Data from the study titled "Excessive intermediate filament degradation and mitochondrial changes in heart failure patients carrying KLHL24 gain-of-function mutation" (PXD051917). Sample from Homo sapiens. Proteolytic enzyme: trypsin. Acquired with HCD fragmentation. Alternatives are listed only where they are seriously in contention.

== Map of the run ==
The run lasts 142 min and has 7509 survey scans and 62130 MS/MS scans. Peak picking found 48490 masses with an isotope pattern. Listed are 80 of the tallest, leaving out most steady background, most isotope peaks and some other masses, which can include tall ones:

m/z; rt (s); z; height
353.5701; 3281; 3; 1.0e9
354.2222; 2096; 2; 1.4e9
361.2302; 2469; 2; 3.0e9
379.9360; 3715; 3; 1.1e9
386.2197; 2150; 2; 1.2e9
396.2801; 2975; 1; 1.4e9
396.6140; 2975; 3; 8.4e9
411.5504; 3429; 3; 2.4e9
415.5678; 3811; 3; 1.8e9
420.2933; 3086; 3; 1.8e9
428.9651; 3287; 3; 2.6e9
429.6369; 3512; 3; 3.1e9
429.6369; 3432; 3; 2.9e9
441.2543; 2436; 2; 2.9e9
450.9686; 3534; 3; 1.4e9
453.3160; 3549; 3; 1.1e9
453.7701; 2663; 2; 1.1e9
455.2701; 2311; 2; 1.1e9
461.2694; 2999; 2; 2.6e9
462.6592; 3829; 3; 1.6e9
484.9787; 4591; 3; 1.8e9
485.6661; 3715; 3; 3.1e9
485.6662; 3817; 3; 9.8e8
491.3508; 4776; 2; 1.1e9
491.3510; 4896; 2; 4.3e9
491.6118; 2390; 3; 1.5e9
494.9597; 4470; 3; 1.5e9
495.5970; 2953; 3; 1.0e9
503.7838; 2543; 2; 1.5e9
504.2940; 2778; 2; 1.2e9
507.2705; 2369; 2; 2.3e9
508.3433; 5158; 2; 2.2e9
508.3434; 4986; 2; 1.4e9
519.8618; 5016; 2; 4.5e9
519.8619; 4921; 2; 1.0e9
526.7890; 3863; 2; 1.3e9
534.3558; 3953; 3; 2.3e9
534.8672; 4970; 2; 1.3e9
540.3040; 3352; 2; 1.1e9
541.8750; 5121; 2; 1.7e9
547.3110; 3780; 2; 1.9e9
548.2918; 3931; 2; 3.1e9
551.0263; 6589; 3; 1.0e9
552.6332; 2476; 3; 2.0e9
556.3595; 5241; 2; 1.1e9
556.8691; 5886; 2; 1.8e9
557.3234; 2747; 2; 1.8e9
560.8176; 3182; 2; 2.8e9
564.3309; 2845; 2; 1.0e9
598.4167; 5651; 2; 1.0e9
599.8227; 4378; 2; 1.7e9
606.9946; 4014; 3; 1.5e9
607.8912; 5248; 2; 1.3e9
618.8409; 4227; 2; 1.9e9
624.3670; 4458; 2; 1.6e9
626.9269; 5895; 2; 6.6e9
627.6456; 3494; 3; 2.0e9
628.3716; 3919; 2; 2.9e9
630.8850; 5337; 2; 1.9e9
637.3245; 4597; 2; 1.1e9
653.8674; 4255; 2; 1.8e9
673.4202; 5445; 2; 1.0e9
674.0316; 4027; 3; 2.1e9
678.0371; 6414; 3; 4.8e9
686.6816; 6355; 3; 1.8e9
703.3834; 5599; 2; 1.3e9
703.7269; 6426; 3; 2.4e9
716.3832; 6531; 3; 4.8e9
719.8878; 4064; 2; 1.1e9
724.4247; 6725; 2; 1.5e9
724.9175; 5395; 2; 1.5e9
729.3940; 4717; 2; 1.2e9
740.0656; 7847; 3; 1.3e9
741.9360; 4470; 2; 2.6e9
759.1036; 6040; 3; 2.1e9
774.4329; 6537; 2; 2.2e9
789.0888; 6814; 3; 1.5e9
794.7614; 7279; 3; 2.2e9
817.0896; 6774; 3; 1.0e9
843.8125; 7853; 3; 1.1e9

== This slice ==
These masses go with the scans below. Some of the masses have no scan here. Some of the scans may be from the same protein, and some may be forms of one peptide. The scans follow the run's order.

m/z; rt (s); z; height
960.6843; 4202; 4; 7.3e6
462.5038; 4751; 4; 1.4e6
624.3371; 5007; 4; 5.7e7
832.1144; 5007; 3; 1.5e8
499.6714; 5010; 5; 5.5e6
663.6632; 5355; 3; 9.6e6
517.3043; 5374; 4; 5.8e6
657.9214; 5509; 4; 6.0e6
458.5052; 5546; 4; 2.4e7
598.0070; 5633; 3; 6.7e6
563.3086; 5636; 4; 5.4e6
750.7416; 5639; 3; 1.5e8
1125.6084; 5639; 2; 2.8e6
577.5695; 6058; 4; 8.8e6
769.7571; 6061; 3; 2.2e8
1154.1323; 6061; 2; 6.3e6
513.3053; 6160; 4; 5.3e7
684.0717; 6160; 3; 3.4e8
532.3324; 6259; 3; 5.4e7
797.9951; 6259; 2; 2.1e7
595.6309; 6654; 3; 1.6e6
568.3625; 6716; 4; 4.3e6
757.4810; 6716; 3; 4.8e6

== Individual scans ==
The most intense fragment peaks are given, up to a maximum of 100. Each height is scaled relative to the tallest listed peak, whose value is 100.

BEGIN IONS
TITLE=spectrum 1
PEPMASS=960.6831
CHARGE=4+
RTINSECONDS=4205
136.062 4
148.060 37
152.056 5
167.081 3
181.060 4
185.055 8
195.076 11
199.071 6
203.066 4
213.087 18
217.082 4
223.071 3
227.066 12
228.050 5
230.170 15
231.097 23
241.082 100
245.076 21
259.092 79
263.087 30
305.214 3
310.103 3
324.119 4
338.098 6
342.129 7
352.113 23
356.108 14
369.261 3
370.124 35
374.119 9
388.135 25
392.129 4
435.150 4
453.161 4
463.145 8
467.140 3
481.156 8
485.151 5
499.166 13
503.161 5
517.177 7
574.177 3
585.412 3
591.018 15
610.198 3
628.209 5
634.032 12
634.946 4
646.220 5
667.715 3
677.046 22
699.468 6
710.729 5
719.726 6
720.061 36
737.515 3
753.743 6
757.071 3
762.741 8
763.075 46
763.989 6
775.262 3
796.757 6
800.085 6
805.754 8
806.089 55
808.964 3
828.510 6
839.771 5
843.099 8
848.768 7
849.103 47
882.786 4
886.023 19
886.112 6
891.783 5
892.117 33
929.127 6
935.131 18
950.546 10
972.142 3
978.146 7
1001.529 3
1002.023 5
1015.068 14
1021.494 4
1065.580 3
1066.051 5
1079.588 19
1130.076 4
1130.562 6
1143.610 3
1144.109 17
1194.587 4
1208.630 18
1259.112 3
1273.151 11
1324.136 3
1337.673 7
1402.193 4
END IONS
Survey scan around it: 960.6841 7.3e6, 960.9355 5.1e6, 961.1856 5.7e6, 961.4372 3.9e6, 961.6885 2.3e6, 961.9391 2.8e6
Candidates:
#1 [TMTpro]-K[TMTpro]K[TMTpro]VEEEDEEEEEEEEEEEEEEDE	very strong, 99%
From: High mobility group protein B3 (HMGB3, O15347)
Peak identities: y1+ 148.06, int EE-CO 231.10, int EE-H2O 241.08, y2-H2O+ 245.08, int EE 259.09, y2+ 263.09, tag ion 305.21, b1++ 369.26, int EEE-H2O 370.12, y3-H2O+ 374.12, int EEE 388.14, y3+ 392.13, y4-H2O+ 503.16, int EEEE 517.18, b2++ 585.41, b7+++ 591.02, b8+++ 634.03, b3++ 634.95, b9+++ 677.05, b4++ 699.47, b10+++ 720.06, b1+ 737.52, b11+++ 763.08, b5++ 763.99, b12+++ 806.09, b6++ 828.51, b13+++ 849.10, b7++ 886.02, b14+++ 892.12, b15+++ 935.13, b8++ 950.55, b16+++ 978.15, b9++ 1015.07, b10++ 1079.59, b11++ 1144.11, b12++ 1208.63, b13++ 1273.15, b14++ 1337.67, b15++ 1402.19

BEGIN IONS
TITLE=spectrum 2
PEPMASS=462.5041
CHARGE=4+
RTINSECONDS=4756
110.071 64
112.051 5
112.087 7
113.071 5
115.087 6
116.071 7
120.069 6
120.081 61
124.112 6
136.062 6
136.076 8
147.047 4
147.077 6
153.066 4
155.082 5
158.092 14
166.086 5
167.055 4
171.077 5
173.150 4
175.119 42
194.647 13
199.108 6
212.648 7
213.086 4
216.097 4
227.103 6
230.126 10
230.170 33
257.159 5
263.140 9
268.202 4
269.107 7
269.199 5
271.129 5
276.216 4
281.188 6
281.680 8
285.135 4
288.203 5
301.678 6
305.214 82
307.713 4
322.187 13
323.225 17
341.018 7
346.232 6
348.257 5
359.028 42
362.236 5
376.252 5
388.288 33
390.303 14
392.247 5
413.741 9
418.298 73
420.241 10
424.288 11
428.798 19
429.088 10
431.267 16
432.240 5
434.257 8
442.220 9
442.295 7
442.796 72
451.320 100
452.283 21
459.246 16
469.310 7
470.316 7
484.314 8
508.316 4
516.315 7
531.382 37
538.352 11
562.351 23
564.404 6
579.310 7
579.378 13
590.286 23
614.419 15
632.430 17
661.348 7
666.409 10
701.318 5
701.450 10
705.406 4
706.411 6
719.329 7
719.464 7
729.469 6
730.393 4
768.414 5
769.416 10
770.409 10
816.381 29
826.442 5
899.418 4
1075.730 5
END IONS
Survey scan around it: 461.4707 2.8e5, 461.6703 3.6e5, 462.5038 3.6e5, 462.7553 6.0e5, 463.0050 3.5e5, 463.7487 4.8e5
Candidates:
#1 [TMTpro]-FK[TMTpro]M[Oxidation]PEMHFR	very strong, 99%
From: Neuroblast differentiation-associated protein AHNAK (AHNAK, Q09666)
Peak identities: immonium H 110.07, immonium R-NH3 112.09, immonium F 120.08, y1-NH3+ 158.09, y1+ 175.12, y3++ 230.13, tag ion 305.21, y2+ 322.19, a1+ 424.29, y3-NH3+ 442.22, b2++ 442.80, b1+ 452.28, y3+ 459.25, b3++ 516.32, y4+ 590.29, y5-H2O+ 701.32, y5+ 719.33, y6+ 816.38, y7-CH4SO+ 899.42

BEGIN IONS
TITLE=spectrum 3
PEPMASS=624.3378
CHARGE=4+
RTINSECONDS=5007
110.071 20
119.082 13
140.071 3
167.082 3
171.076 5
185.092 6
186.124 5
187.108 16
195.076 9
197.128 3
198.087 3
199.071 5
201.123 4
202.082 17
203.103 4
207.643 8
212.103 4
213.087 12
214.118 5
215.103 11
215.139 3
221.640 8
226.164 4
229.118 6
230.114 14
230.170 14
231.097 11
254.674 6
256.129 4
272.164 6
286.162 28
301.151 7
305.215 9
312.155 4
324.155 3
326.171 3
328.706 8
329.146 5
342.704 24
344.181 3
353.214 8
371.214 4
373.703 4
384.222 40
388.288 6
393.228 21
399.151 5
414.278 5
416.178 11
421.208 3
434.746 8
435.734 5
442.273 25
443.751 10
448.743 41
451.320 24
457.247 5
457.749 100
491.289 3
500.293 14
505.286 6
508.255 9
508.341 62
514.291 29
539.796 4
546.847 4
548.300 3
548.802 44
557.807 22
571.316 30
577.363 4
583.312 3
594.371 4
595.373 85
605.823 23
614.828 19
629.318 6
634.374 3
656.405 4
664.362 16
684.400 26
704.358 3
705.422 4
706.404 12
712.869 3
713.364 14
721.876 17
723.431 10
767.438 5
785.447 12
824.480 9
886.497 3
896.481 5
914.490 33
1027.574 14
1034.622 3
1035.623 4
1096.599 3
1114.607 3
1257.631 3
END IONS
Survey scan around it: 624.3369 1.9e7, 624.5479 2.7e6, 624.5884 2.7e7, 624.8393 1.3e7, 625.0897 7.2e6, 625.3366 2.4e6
Candidates:
#1 [TMTpro]-HELTEISNVDVETQSGK[TMTpro]	very strong, 99%
From: Neuroblast differentiation-associated protein AHNAK (AHNAK, Q09666)
Peak identities: immonium H 110.07, int NV-CO 186.12, int VD-CO 187.11, int LT-H2O 197.13, int IS 201.12, int SN 202.08, int TE-CO 203.10, int TQ-H2O 212.10, int TE-H2O 213.09, int NV 214.12, int VD 215.10, int LT 215.14, b1++ 221.64, y1++ 226.16, int VE 229.12, int TQ 230.11, int TE 231.10, y2++ 254.67, b2++ 286.16, int SNV 301.15, tag ion 305.22, int ELT-H2O 326.17, int NVD 329.15, b3++ 342.70, int ELT 344.18, y4-H2O++ 353.21, b4-H2O++ 384.22, b4++ 393.23, a1+ 414.28, int SNVD 416.18, b1+ 442.27, b5-H2O++ 448.74, y1+ 451.32, b5++ 457.75, b6-H2O++ 505.29, y2+ 508.34, b6++ 514.29, b7-H2O++ 548.80, b7++ 557.81, b2+ 571.32, y3-H2O+ 577.36, y3+ 595.37, b8-H2O++ 605.82, b8++ 614.83, a3+ 656.41, b9++ 664.36, b3+ 684.40, y4-H2O+ 705.42, y4-NH3+ 706.40, b10-H2O++ 712.87, b10-NH3++ 713.36, b10++ 721.88, y4+ 723.43, b4-H2O+ 767.44, b4+ 785.45, y5+ 824.48, a5+ 886.50, b5-H2O+ 896.48, b5+ 914.49, b6+ 1027.57, b7-H2O+ 1096.60, b7+ 1114.61

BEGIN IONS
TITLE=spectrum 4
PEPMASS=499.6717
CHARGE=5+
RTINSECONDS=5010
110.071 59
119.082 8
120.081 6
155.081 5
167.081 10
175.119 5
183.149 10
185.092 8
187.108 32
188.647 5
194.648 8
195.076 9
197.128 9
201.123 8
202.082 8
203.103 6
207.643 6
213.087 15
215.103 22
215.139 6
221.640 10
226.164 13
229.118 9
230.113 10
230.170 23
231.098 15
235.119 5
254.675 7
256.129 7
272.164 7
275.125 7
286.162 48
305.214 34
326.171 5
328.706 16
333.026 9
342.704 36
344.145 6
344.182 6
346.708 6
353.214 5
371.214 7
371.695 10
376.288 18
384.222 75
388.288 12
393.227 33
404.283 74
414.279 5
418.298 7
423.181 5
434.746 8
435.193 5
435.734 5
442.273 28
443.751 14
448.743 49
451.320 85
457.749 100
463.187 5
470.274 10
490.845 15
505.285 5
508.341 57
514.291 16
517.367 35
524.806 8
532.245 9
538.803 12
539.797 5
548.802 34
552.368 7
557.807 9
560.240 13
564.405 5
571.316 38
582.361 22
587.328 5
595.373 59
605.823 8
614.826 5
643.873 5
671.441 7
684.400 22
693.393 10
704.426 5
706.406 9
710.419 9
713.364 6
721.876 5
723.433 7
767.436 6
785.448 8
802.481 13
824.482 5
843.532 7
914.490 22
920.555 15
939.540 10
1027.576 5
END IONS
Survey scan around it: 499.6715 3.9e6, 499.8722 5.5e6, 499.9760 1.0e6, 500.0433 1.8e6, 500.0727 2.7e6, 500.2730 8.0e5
The same neutral mass as scan 3, at another charge and at about the same time. Recurring here: that scan's b10++, y1+, y1++, y2+, y2++, y3+, y4+ and y5+.
Candidates:
#1 [TMTpro]-HELTEISNVDVETQSGK[TMTpro]	very strong, 99%
From: Neuroblast differentiation-associated protein AHNAK (AHNAK, Q09666)
Peak identities: immonium H 110.07, int VD-CO 187.11, int LT-H2O 197.13, int IS 201.12, int SN 202.08, int TE-CO 203.10, int TE-H2O 213.09, int VD 215.10, int LT 215.14, b1++ 221.64, y1++ 226.16, int VE 229.12, int TQ 230.11, int TE 231.10, y2++ 254.68, b2++ 286.16, tag ion 305.21, int ELT-H2O 326.17, b3++ 342.70, int DVE 344.15, int ELT 344.18, y4-H2O++ 353.21, b4-H2O++ 384.22, b4++ 393.23, a1+ 414.28, b1+ 442.27, b5-H2O++ 448.74, y1+ 451.32, b5++ 457.75, b6-H2O++ 505.29, y2+ 508.34, b6++ 514.29, b7-H2O++ 548.80, b7++ 557.81, b2+ 571.32, y3+ 595.37, b8-H2O++ 605.82, b8++ 614.83, b3+ 684.40, y4-NH3+ 706.41, b10-NH3++ 713.36, b10++ 721.88, y4+ 723.43, b4-H2O+ 767.44, b4+ 785.45, y5+ 824.48, b5+ 914.49, b6+ 1027.58

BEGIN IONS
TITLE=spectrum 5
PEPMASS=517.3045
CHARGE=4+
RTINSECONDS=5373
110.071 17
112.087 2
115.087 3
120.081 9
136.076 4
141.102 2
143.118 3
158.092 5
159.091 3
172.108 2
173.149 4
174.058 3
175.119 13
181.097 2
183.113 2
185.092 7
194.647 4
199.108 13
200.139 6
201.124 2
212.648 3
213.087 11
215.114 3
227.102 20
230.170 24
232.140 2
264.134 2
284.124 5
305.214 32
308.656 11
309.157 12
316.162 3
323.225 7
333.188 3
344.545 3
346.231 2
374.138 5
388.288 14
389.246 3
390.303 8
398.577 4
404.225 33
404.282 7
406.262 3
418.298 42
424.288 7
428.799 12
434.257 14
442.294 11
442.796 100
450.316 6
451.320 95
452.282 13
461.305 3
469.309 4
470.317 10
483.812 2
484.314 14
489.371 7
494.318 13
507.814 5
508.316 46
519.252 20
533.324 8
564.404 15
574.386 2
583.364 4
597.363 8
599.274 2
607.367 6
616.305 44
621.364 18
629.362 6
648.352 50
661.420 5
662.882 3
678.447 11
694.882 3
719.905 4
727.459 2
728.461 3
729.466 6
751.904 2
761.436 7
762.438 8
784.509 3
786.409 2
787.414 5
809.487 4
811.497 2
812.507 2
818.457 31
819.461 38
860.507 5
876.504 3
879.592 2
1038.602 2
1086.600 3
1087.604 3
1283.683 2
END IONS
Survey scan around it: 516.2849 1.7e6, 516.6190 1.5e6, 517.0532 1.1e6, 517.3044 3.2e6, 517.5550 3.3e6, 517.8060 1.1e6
Candidates:
#1 [TMTpro]-FK[TMTpro]MPEM[Oxidation]NIK[TMTpro]	moderate, 70%
#2 [TMTpro]-FK[TMTpro]M[Oxidation]PEMNIK[TMTpro]	very weak, 25%
The peaks do not settle the modification site.
From: Neuroblast differentiation-associated protein AHNAK (AHNAK, Q09666)
Peak identities (best match): immonium F 120.08, tag ion 305.21, int PEM[Oxidation] 374.14, a1+ 424.29, b2++ 442.80, y1+ 451.32, b1+ 452.28, b3++ 508.32, y2+ 564.40, b5++ 621.36, y3-NH3+ 661.42, y3+ 678.45, b6++ 694.88, b7++ 751.90

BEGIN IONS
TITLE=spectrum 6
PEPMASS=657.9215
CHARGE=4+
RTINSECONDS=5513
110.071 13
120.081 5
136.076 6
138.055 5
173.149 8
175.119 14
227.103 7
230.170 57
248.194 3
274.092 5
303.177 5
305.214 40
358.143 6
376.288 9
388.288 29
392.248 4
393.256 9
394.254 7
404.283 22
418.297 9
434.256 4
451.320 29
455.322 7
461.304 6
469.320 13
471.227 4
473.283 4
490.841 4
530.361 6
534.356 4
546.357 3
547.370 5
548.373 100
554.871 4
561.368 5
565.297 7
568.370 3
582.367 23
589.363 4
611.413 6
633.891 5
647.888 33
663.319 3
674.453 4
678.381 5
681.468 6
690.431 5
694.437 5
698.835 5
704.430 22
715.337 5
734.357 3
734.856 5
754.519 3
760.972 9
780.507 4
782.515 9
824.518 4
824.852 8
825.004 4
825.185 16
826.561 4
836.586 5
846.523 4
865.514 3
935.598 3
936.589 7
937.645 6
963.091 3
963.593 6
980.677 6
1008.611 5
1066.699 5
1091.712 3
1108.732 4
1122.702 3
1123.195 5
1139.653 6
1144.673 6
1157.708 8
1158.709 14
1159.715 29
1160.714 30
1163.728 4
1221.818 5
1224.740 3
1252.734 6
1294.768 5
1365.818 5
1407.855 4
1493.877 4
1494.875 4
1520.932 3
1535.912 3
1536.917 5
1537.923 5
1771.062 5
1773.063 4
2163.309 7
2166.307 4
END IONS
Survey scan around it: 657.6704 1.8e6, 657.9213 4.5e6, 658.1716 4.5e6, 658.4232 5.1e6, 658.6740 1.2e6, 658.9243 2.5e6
Candidates:
#1 [TMTpro]-VK[TMTpro]TPEMIIQK[TMTpro]PK[TMTpro]	very strong, 99%
From: Neuroblast differentiation-associated protein AHNAK (AHNAK, Q09666)
Peak identities: tag ion 305.21, int PEM 358.14, a1+ 376.29, b1+ 404.28, y1+ 451.32, b3++ 469.32, int PEMI 471.23, y3++ 490.84, y2-H2O+ 530.36, y4-NH3++ 546.36, y2+ 548.37, y4++ 554.87, b5++ 582.37, y5++ 611.41, b6++ 647.89, int IQK[TMTpro] 674.45, b10+++ 694.44, b7++ 704.43, b8++ 760.97, b9++ 825.00, b2+ 836.59, y9++ 846.52, y3+ 980.68, y4-NH3+ 1091.71, y4+ 1108.73, b5+ 1163.73, y5+ 1221.82, b6+ 1294.77, b7+ 1407.86, b8+ 1520.93

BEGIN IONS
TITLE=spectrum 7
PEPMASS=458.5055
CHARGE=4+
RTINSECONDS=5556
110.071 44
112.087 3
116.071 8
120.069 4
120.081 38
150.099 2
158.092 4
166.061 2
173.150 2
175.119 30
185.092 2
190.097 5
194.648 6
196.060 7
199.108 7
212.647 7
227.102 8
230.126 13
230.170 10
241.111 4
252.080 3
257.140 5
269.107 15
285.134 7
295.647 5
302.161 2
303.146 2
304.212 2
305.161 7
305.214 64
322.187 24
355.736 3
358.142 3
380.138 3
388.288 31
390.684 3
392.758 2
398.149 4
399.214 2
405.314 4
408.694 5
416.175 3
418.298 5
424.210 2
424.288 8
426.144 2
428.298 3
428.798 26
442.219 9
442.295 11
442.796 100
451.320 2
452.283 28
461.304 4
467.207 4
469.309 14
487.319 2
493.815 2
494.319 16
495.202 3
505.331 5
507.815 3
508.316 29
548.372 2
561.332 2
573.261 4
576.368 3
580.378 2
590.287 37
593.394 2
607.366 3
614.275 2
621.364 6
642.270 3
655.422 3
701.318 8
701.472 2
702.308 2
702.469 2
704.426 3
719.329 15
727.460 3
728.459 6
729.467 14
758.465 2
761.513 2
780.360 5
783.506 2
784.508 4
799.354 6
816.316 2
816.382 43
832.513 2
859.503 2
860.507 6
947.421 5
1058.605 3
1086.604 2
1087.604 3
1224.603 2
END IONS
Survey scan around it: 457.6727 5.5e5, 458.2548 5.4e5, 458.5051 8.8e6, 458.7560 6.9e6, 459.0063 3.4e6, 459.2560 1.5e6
Relative to scan 2, this peptide measures about 15.99 Da lighter. Shared peaks include that scan's b1+, b2++, y1+, y2+, y3++, y4+, y5+ and y6+. Moved by the same mass, divided by the ion's charge: scan 2's b3++ to 508.32.
Candidates:
#1 [TMTpro]-FK[TMTpro]MPEMHFR	very strong, 99%
From: Neuroblast differentiation-associated protein AHNAK (AHNAK, Q09666)
Peak identities: immonium H 110.07, immonium R-NH3 112.09, immonium F 120.08, y1-NH3+ 158.09, y1+ 175.12, int PE-CO 199.11, int PE 227.10, y3++ 230.13, int MH-CO 241.11, int HF-CO 257.14, int MH 269.11, int HF 285.13, y4++ 295.65, y2-NH3+ 305.16, tag ion 305.21, y2+ 322.19, int MPE 358.14, int EMH-H2O 380.14, int EMH 398.15, y6++ 408.69, int MHF 416.18, a1+ 424.29, y3-NH3+ 442.22, b2++ 442.80, b1+ 452.28, int PEMH 495.20, b3++ 508.32, y4-NH3+ 573.26, y4+ 590.29, b5++ 621.36, int PEMHF 642.27, y5-H2O+ 701.32, y5-NH3+ 702.31, y5+ 719.33, y6-NH3+ 799.35, y6+ 816.38, y7+ 947.42

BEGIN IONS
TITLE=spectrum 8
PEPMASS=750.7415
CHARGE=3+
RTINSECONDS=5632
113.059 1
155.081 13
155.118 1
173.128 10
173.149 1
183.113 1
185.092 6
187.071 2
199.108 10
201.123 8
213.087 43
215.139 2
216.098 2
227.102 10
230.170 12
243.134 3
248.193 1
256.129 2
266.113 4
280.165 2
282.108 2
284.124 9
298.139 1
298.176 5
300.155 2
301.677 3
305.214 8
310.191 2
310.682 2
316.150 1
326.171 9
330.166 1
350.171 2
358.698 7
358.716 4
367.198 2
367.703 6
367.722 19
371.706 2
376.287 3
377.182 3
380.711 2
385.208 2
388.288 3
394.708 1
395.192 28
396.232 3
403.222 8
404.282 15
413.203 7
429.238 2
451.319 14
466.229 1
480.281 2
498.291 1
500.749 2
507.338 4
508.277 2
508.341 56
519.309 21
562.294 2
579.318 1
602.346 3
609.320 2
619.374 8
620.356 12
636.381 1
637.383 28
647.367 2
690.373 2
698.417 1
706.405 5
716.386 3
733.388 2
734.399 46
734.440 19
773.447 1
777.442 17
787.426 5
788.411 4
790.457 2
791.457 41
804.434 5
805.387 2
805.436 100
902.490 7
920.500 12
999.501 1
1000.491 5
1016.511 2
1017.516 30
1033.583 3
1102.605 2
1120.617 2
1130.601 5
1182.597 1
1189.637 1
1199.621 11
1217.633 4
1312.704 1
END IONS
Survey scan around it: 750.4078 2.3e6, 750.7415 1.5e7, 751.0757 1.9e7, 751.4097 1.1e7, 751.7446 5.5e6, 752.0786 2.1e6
Candidates:
#1 [TMTpro]-VDTNAPDLSLEGPEGK[TMTpro]	very strong, 99%
From: Neuroblast differentiation-associated protein AHNAK (AHNAK, Q09666)
Peak identities: int GP 155.08, int LS-CO 173.13, int LS-H2O 183.11, int PD-CO 185.09, int EG 187.07, int PE-CO 199.11, int LS 201.12, int PD 213.09, int LE-CO 215.14, int TN 216.10, int PE 227.10, int LE 243.13, int APD 284.12, int DLS-H2O 298.14, int LEG 300.16, tag ion 305.21, y3-H2O++ 310.19, y3-NH3++ 310.68, int DLS 316.15, int PDL 326.17, int SLE 330.17, y4-H2O++ 358.72, y4++ 367.72, a1+ 376.29, y5++ 396.23, b1+ 404.28, int PDLS 413.20, int DLSL 429.24, y1+ 451.32, y2+ 508.34, b2+ 519.31, b3-H2O+ 602.35, y3-H2O+ 619.37, b3+ 620.36, y3+ 637.38, a4+ 706.41, b4-H2O+ 716.39, b4+ 734.40, y4+ 734.44, y5-H2O+ 773.45, a5+ 777.44, b5-H2O+ 787.43, b5-NH3+ 788.41, y5+ 791.46, b5+ 805.44, b6+ 902.49, y6+ 920.50, b7-H2O+ 999.50, b7-NH3+ 1000.49, b7+ 1017.52, y7+ 1033.58, y8-H2O+ 1102.61, y8+ 1120.62, b8+ 1130.60, a9+ 1189.64, b9-H2O+ 1199.62, b9+ 1217.63, b10-H2O+ 1312.70

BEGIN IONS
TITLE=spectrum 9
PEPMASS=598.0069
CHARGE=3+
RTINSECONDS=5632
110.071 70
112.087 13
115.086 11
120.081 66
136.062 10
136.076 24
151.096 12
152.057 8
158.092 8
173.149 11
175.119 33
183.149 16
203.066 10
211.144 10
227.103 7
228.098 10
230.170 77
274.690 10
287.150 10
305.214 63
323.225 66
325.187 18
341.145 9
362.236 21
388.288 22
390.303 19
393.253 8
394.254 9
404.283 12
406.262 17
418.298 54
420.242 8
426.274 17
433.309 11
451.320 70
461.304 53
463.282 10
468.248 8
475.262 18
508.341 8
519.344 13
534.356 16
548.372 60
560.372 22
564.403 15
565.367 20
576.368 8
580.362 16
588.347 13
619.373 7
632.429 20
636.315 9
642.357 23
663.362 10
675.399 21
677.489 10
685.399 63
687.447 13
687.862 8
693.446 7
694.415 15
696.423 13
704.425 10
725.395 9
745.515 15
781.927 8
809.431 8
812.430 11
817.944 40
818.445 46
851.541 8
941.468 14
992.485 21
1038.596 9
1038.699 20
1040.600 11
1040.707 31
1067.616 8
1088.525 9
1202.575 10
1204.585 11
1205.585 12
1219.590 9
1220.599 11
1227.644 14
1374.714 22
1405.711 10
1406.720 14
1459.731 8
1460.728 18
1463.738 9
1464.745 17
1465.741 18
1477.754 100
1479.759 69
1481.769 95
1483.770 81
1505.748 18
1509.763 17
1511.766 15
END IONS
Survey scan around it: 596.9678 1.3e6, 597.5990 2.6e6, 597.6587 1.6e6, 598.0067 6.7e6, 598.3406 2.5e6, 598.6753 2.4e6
Candidates:
#1 [TMTpro]-LFC[Carbamidomethyl]SEFRPK[TMTpro]	very strong, 99%
From: High mobility group protein B3 (HMGB3, O15347)
Peak identities: immonium R-NH3 112.09, immonium F 120.08, y2++ 274.69, tag ion 305.21, a1+ 390.30, b1+ 418.30, y4++ 426.27, y1-H2O+ 433.31, y1+ 451.32, y2+ 548.37, b2+ 565.37, y3-NH3+ 687.45, y8++ 687.86, b3+ 725.40, b4+ 812.43, y4+ 851.54, b5+ 941.47, y6+ 1067.62, y7+ 1227.64, y8+ 1374.71

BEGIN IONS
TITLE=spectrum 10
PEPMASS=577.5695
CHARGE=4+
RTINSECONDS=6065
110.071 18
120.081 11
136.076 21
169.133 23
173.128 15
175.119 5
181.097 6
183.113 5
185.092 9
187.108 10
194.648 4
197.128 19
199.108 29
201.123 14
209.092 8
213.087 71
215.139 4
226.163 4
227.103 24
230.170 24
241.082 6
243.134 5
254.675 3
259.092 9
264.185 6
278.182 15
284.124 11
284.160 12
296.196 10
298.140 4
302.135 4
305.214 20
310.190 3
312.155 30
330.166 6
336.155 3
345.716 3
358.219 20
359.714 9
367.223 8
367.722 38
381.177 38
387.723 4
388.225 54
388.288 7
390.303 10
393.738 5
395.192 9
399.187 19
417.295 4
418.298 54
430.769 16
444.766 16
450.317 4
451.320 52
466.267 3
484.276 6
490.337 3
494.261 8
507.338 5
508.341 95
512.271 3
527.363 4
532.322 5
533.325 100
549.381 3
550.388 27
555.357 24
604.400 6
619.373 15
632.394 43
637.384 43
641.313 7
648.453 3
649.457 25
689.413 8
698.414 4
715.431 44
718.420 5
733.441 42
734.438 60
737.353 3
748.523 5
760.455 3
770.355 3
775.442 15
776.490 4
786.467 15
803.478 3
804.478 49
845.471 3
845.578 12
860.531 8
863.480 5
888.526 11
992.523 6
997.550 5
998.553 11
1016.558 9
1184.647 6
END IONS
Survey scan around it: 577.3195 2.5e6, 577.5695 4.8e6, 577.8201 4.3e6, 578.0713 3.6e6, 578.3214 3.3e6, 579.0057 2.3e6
Candidates:
#1 [TMTpro]-IDVTAPDVSIEEPEGK[TMTpro]	very strong, 99%
From: Neuroblast differentiation-associated protein AHNAK (AHNAK, Q09666)
Peak identities: int VT-CO 173.13, int VT-H2O 183.11, int PD-CO 185.09, int VS 187.11, int EP-CO 199.11, int VT 201.12, int EP-H2O 209.09, int PD 213.09, int IE-CO 215.14, y1++ 226.16, int EP 227.10, int EE-H2O 241.08, int IE 243.13, y2++ 254.68, int EE 259.09, int APD 284.12, int DVS 302.14, tag ion 305.21, y3-H2O++ 310.19, int PDV 312.16, int SIE 330.17, y4++ 367.72, a1+ 390.30, int PDVS 399.19, b1+ 418.30, y1+ 451.32, y2+ 508.34, int PDVSI 512.27, b2+ 533.33, a3+ 604.40, y3-H2O+ 619.37, b3+ 632.39, y3+ 637.38, int PDVSIE 641.31, b4-H2O+ 715.43, b4+ 733.44, y4+ 734.44, b5-H2O+ 786.47, b5+ 804.48, y5-H2O+ 845.47, y5+ 863.48, y6+ 992.52, b7-H2O+ 998.55, b7+ 1016.56, b9-H2O+ 1184.65
Another precursor seems to contribute: [TMTpro]-LHYGLPVVVK[TMTpro] (3+), giving y2+ 550.39, b2+ 555.36, y3+ 649.46, b3+ 718.42, y4+ 748.52, b4+ 775.44, y5+ 845.58, b5+ 888.53

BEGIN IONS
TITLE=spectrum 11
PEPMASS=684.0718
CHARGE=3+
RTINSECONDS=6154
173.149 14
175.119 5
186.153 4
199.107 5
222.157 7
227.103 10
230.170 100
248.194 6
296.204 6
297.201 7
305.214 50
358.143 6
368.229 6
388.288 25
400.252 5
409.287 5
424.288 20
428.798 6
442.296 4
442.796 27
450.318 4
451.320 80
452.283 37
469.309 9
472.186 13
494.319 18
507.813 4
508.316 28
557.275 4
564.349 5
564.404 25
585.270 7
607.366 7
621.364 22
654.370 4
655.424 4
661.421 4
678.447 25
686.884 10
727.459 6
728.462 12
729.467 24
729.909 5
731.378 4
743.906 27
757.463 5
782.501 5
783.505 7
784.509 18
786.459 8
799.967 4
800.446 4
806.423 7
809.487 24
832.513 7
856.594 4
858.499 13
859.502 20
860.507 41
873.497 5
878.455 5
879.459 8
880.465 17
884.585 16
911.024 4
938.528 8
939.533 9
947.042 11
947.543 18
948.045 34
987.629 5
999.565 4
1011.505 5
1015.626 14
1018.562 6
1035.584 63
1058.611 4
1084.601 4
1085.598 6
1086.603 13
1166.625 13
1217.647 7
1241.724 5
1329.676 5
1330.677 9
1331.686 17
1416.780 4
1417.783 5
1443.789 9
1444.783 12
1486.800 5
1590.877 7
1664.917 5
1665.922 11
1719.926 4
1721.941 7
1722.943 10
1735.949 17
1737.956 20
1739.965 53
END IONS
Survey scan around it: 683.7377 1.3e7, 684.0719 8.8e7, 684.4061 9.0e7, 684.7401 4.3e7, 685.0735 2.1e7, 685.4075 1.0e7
Candidates:
#1 [TMTpro]-FK[TMTpro]MPEMNIK[TMTpro]	very strong, 99%
From: Neuroblast differentiation-associated protein AHNAK (AHNAK, Q09666)
Peak identities: tag ion 305.21, int MPE 358.14, a1+ 424.29, b2++ 442.80, y1+ 451.32, b1+ 452.28, int PEMN 472.19, b3++ 508.32, y2+ 564.40, int PEMNI 585.27, b5++ 621.36, y3-NH3+ 661.42, y3+ 678.45, b6++ 686.88, b7++ 743.91, y8++ 799.97, b8++ 800.45, y4+ 809.49, a2+ 856.59, b2+ 884.59, y5+ 938.53, a3+ 987.63, b3+ 1015.63, y6-NH3+ 1018.56, y6+ 1035.58, y7+ 1166.63, b5+ 1241.72, b7+ 1486.80

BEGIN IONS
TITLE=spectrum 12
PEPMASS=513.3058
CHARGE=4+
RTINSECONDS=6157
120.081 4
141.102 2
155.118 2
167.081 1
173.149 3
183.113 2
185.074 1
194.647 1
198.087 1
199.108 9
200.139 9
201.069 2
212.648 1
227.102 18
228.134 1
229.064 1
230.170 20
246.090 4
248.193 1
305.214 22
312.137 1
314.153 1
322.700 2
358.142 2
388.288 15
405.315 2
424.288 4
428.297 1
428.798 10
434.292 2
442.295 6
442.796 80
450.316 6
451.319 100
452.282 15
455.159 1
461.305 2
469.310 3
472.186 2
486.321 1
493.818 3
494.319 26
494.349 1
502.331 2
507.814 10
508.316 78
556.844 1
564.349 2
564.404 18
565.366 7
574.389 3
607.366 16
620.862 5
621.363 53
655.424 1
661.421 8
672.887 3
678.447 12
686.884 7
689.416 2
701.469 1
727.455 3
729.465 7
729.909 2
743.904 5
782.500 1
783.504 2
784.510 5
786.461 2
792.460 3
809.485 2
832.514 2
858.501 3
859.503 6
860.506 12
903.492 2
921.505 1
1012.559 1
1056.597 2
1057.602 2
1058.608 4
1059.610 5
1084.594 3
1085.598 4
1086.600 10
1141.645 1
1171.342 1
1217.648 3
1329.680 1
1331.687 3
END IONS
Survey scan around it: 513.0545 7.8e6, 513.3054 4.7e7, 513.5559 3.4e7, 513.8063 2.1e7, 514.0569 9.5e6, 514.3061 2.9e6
The same neutral mass as scan 11, in a different charge state and at about the same time. Recurring here: that scan's b3++, b5++, b6++, b7++, y1+, y2+, y3+ and y4+.
Candidates:
#1 [TMTpro]-FK[TMTpro]MPEMNIK[TMTpro]	very strong, 99%
From: Neuroblast differentiation-associated protein AHNAK (AHNAK, Q09666)
Peak identities: immonium F 120.08, int PE-CO 199.11, int NI-CO 200.14, int PE 227.10, int NI 228.13, int MN 246.09, tag ion 305.21, int MPE 358.14, a1+ 424.29, y1-NH3+ 434.29, b2++ 442.80, y1+ 451.32, b1+ 452.28, int PEMN 472.19, b3++ 508.32, b4++ 556.84, int K[TMTpro]M 564.35, y2+ 564.40, b5++ 621.36, y3-NH3+ 661.42, y3+ 678.45, b6++ 686.88, b7++ 743.90, y4-NH3+ 792.46, y4+ 809.49, y5-NH3+ 921.51

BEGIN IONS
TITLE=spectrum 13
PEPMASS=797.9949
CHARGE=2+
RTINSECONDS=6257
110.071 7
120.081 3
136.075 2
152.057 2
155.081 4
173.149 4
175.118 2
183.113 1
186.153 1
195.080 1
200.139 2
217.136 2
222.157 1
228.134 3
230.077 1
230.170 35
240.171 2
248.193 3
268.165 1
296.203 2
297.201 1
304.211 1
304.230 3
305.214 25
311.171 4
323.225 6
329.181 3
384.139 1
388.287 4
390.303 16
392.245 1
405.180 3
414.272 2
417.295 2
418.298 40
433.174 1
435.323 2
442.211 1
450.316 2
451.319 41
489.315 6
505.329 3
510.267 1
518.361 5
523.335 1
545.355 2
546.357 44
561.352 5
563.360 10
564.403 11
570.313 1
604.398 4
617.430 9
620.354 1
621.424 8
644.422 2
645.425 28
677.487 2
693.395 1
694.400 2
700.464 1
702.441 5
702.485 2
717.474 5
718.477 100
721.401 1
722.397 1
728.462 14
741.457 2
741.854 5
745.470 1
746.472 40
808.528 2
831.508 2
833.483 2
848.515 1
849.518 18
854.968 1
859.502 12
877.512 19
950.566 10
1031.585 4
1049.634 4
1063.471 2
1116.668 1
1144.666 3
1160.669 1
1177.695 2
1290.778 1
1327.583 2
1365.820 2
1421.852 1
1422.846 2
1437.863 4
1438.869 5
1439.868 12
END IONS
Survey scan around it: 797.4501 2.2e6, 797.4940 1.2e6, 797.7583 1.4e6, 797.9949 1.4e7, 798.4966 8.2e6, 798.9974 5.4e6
Candidates:
#1 [TMTpro]-LQVTMPGIK[TMTpro]	very strong, 99%
From: Neuroblast differentiation-associated protein AHNAK (AHNAK, Q09666)
Peak identities: int PG 155.08, int QV-CO 200.14, int QV 228.13, int PGI 268.17, tag ion 305.21, int QVT-H2O 311.17, int QVT 329.18, a1+ 390.30, b1+ 418.30, y1+ 451.32, a2+ 518.36, b2+ 546.36, y2+ 564.40, y3-NH3+ 604.40, a3+ 617.43, y3+ 621.42, b3+ 645.43, y4-H2O+ 700.46, y4+ 718.48, b4-H2O+ 728.46, b4+ 746.47, y5+ 849.52, b5-H2O+ 859.50, b5+ 877.51, y6+ 950.57, b7+ 1031.59, y7+ 1049.63, b8+ 1144.67, y8-NH3+ 1160.67, y8+ 1177.70

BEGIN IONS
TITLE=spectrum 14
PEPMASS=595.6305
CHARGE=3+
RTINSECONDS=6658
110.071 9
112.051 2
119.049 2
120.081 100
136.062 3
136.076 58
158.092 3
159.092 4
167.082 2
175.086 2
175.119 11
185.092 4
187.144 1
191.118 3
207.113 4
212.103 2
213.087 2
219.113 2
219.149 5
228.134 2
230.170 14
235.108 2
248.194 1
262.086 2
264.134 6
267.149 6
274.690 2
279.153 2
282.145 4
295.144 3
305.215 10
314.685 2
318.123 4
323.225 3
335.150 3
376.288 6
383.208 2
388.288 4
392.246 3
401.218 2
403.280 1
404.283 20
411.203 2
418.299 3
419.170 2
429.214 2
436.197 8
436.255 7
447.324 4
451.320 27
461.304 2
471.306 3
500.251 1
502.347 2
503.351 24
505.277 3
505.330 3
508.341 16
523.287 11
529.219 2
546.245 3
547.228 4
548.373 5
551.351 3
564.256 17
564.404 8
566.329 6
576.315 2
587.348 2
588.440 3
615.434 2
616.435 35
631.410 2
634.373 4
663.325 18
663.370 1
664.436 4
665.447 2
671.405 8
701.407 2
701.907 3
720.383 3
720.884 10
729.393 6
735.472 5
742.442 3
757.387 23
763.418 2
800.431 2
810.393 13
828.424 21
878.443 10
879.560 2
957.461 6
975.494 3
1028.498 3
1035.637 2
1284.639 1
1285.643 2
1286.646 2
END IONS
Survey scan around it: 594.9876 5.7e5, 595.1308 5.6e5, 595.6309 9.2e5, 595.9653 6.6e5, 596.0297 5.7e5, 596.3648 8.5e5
Candidates:
#1 [TMTpro]-MSAYAFFVQTC[Carbamidomethyl]R	very strong, 99%
From: High mobility group protein B3 (HMGB3, O15347)
Peak identities: immonium F 120.08, immonium Y 136.08, y1-NH3+ 158.09, y1+ 175.12, int AF-CO 191.12, int AY-CO 207.11, int AF 219.11, int VQ 228.13, int AY 235.11, int TC[Carbamidomethyl] 262.09, int FF-CO 267.15, int FF 295.14, tag ion 305.22, y2-NH3+ 318.12, y2+ 335.15, y3-NH3+ 419.17, y3+ 436.20, b1+ 436.26, b2-H2O+ 505.28, b2+ 523.29, y4-H2O+ 546.25, y4-NH3+ 547.23, y4+ 564.26, a3+ 566.33, b3-H2O+ 576.32, y5+ 663.33, a4+ 729.39, b4+ 757.39, a5+ 800.43, y6+ 810.39, b5+ 828.42, y7+ 957.46, b6+ 975.49, y8+ 1028.50

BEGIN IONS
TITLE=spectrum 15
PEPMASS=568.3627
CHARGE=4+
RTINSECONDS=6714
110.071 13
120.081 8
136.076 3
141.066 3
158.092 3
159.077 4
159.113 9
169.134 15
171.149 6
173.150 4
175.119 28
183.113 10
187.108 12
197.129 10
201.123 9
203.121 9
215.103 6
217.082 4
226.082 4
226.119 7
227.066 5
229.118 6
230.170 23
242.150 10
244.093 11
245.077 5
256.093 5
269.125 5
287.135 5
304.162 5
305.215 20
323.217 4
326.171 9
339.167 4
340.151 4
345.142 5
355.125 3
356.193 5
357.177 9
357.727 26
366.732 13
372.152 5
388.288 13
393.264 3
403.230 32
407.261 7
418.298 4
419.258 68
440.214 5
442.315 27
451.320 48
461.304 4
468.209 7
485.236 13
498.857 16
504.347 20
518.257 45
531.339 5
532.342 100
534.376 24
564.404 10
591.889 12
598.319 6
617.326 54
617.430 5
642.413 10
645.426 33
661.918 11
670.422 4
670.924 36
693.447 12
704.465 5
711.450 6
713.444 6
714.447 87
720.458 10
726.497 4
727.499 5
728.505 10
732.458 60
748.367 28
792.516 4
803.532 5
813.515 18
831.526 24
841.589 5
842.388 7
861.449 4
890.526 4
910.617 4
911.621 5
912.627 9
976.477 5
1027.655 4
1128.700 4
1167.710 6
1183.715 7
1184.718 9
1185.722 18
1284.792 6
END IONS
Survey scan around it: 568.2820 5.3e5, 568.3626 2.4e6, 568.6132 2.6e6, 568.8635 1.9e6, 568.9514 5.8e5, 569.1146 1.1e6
Candidates:
#1 [TMTpro]-NILSVVGTDALK[TMTpro]K[TMTpro]	very strong, 99%
From: U4/U6 small nuclear ribonucleoprotein Prp4 (PRPF4, O43172)
Peak identities: int GT-H2O 141.07, int GT 159.08, int SV-CO 159.11, int LS-H2O 183.11, int SV 187.11, int LS 201.12, int TD 217.08, tag ion 305.22, int GTDA 345.14, b1+ 419.26, y2++ 442.32, y1+ 451.32, y3++ 498.86, a2+ 504.35, b2+ 532.34, y4++ 534.38, y5++ 591.89, a3+ 617.43, y6++ 642.41, b3+ 645.43, y7-H2O++ 661.92, y7++ 670.92, a4+ 704.47, y8-H2O++ 711.45, b4-H2O+ 714.45, y8++ 720.46, b4+ 732.46, a5+ 803.53, y10++ 813.52, b5+ 831.53

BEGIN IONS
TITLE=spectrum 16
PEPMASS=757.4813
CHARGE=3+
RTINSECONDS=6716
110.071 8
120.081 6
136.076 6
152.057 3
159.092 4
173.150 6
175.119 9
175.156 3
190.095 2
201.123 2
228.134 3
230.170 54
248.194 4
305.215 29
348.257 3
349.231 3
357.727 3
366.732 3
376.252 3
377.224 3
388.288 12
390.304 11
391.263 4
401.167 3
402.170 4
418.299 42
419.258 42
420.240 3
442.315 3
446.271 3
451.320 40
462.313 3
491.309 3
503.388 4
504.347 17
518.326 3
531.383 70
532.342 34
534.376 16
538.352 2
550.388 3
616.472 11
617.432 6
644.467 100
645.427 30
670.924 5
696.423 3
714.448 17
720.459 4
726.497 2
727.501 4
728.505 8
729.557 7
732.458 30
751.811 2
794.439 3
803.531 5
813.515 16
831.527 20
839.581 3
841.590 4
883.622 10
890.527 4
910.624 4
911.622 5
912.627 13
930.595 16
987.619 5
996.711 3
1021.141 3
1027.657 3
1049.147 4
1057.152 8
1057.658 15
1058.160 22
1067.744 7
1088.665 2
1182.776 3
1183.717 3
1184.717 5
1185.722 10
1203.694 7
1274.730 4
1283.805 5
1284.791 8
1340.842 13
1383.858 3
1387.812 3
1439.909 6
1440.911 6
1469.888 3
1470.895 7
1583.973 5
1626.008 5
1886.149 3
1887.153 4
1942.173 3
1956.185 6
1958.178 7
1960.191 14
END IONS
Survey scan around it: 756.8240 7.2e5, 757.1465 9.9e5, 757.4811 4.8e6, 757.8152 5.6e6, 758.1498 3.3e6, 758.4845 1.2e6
The same neutral mass as scan 15, in a different charge state and at about the same time. The peaks in common include that scan's b4+, b5+, y1+, y2++, y4++, y7++, y8++ and y10++.
Candidates:
#1 [TMTpro]-NILSVVGTDALK[TMTpro]K[TMTpro]	very strong, 99%
From: U4/U6 small nuclear ribonucleoprotein Prp4 (PRPF4, O43172)
Peak identities: tag ion 305.22, a1+ 391.26, b1+ 419.26, y2++ 442.32, y1+ 451.32, a2+ 504.35, b2+ 532.34, y4++ 534.38, a3+ 617.43, b3+ 645.43, y7++ 670.92, b4-H2O+ 714.45, y8++ 720.46, b4+ 732.46, prec-NH3+++ 751.81, a5+ 803.53, y10++ 813.52, b5+ 831.53, y2+ 883.62, b6+ 930.60, b7+ 987.62, y3+ 996.71, y4+ 1067.74, b8+ 1088.67, y5+ 1182.78, b9+ 1203.69, b10+ 1274.73, y7+ 1340.84, b11+ 1387.81, y8+ 1439.91, y8+ iso1 1440.91, y10+ 1626.01

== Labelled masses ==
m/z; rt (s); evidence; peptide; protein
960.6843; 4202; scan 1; [TMTpro]-K[TMTpro]K[TMTpro]VEEEDEEEEEEEEEEEEEEDE; HMGB3
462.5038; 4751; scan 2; [TMTpro]-FK[TMTpro]M[Oxidation]PEMHFR; AHNAK
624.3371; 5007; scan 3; [TMTpro]-HELTEISNVDVETQSGK[TMTpro]; AHNAK
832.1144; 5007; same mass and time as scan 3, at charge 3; [TMTpro]-HELTEISNVDVETQSGK[TMTpro]; AHNAK
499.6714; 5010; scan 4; [TMTpro]-HELTEISNVDVETQSGK[TMTpro]; AHNAK
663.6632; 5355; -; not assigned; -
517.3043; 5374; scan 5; [TMTpro]-FK[TMTpro]MPEM[Oxidation]NIK[TMTpro] (site uncertain); AHNAK
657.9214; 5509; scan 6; [TMTpro]-VK[TMTpro]TPEMIIQK[TMTpro]PK[TMTpro]; AHNAK
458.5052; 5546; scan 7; [TMTpro]-FK[TMTpro]MPEMHFR; AHNAK
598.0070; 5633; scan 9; [TMTpro]-LFC[Carbamidomethyl]SEFRPK[TMTpro]; HMGB3
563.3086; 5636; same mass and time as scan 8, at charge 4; [TMTpro]-VDTNAPDLSLEGPEGK[TMTpro]; AHNAK
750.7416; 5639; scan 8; [TMTpro]-VDTNAPDLSLEGPEGK[TMTpro]; AHNAK
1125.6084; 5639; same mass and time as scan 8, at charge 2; [TMTpro]-VDTNAPDLSLEGPEGK[TMTpro]; AHNAK
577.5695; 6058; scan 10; [TMTpro]-IDVTAPDVSIEEPEGK[TMTpro]; AHNAK
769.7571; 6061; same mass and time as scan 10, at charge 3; [TMTpro]-IDVTAPDVSIEEPEGK[TMTpro]; AHNAK
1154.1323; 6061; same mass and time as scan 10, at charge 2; [TMTpro]-IDVTAPDVSIEEPEGK[TMTpro]; AHNAK
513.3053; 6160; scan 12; [TMTpro]-FK[TMTpro]MPEMNIK[TMTpro]; AHNAK
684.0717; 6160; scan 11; [TMTpro]-FK[TMTpro]MPEMNIK[TMTpro]; AHNAK
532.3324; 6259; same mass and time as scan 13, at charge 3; [TMTpro]-LQVTMPGIK[TMTpro]; AHNAK
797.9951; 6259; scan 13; [TMTpro]-LQVTMPGIK[TMTpro]; AHNAK
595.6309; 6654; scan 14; [TMTpro]-MSAYAFFVQTC[Carbamidomethyl]R; HMGB3
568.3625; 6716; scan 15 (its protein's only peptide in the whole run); [TMTpro]-NILSVVGTDALK[TMTpro]K[TMTpro]; PRPF4 (rests on one peptide)
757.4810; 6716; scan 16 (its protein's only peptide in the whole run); [TMTpro]-NILSVVGTDALK[TMTpro]K[TMTpro]; PRPF4 (rests on one peptide)

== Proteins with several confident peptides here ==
- Scans 1, 9 and 14: 3 peptides of High mobility group protein B3 (HMGB3, O15347). These scans cover residues 13-24, 102-110 and 178-200 of its 200 residues.
- Scans 2, 3, 4, 5, 6, 7, 8, 10, 11, 12 and 13: 7 peptides of Neuroblast differentiation-associated protein AHNAK (AHNAK, Q09666). These scans cover residues 187-203, 244-252, 488-499, 785-800, 806-814, 1034-1049 and 1055-1063 of its 5890 residues.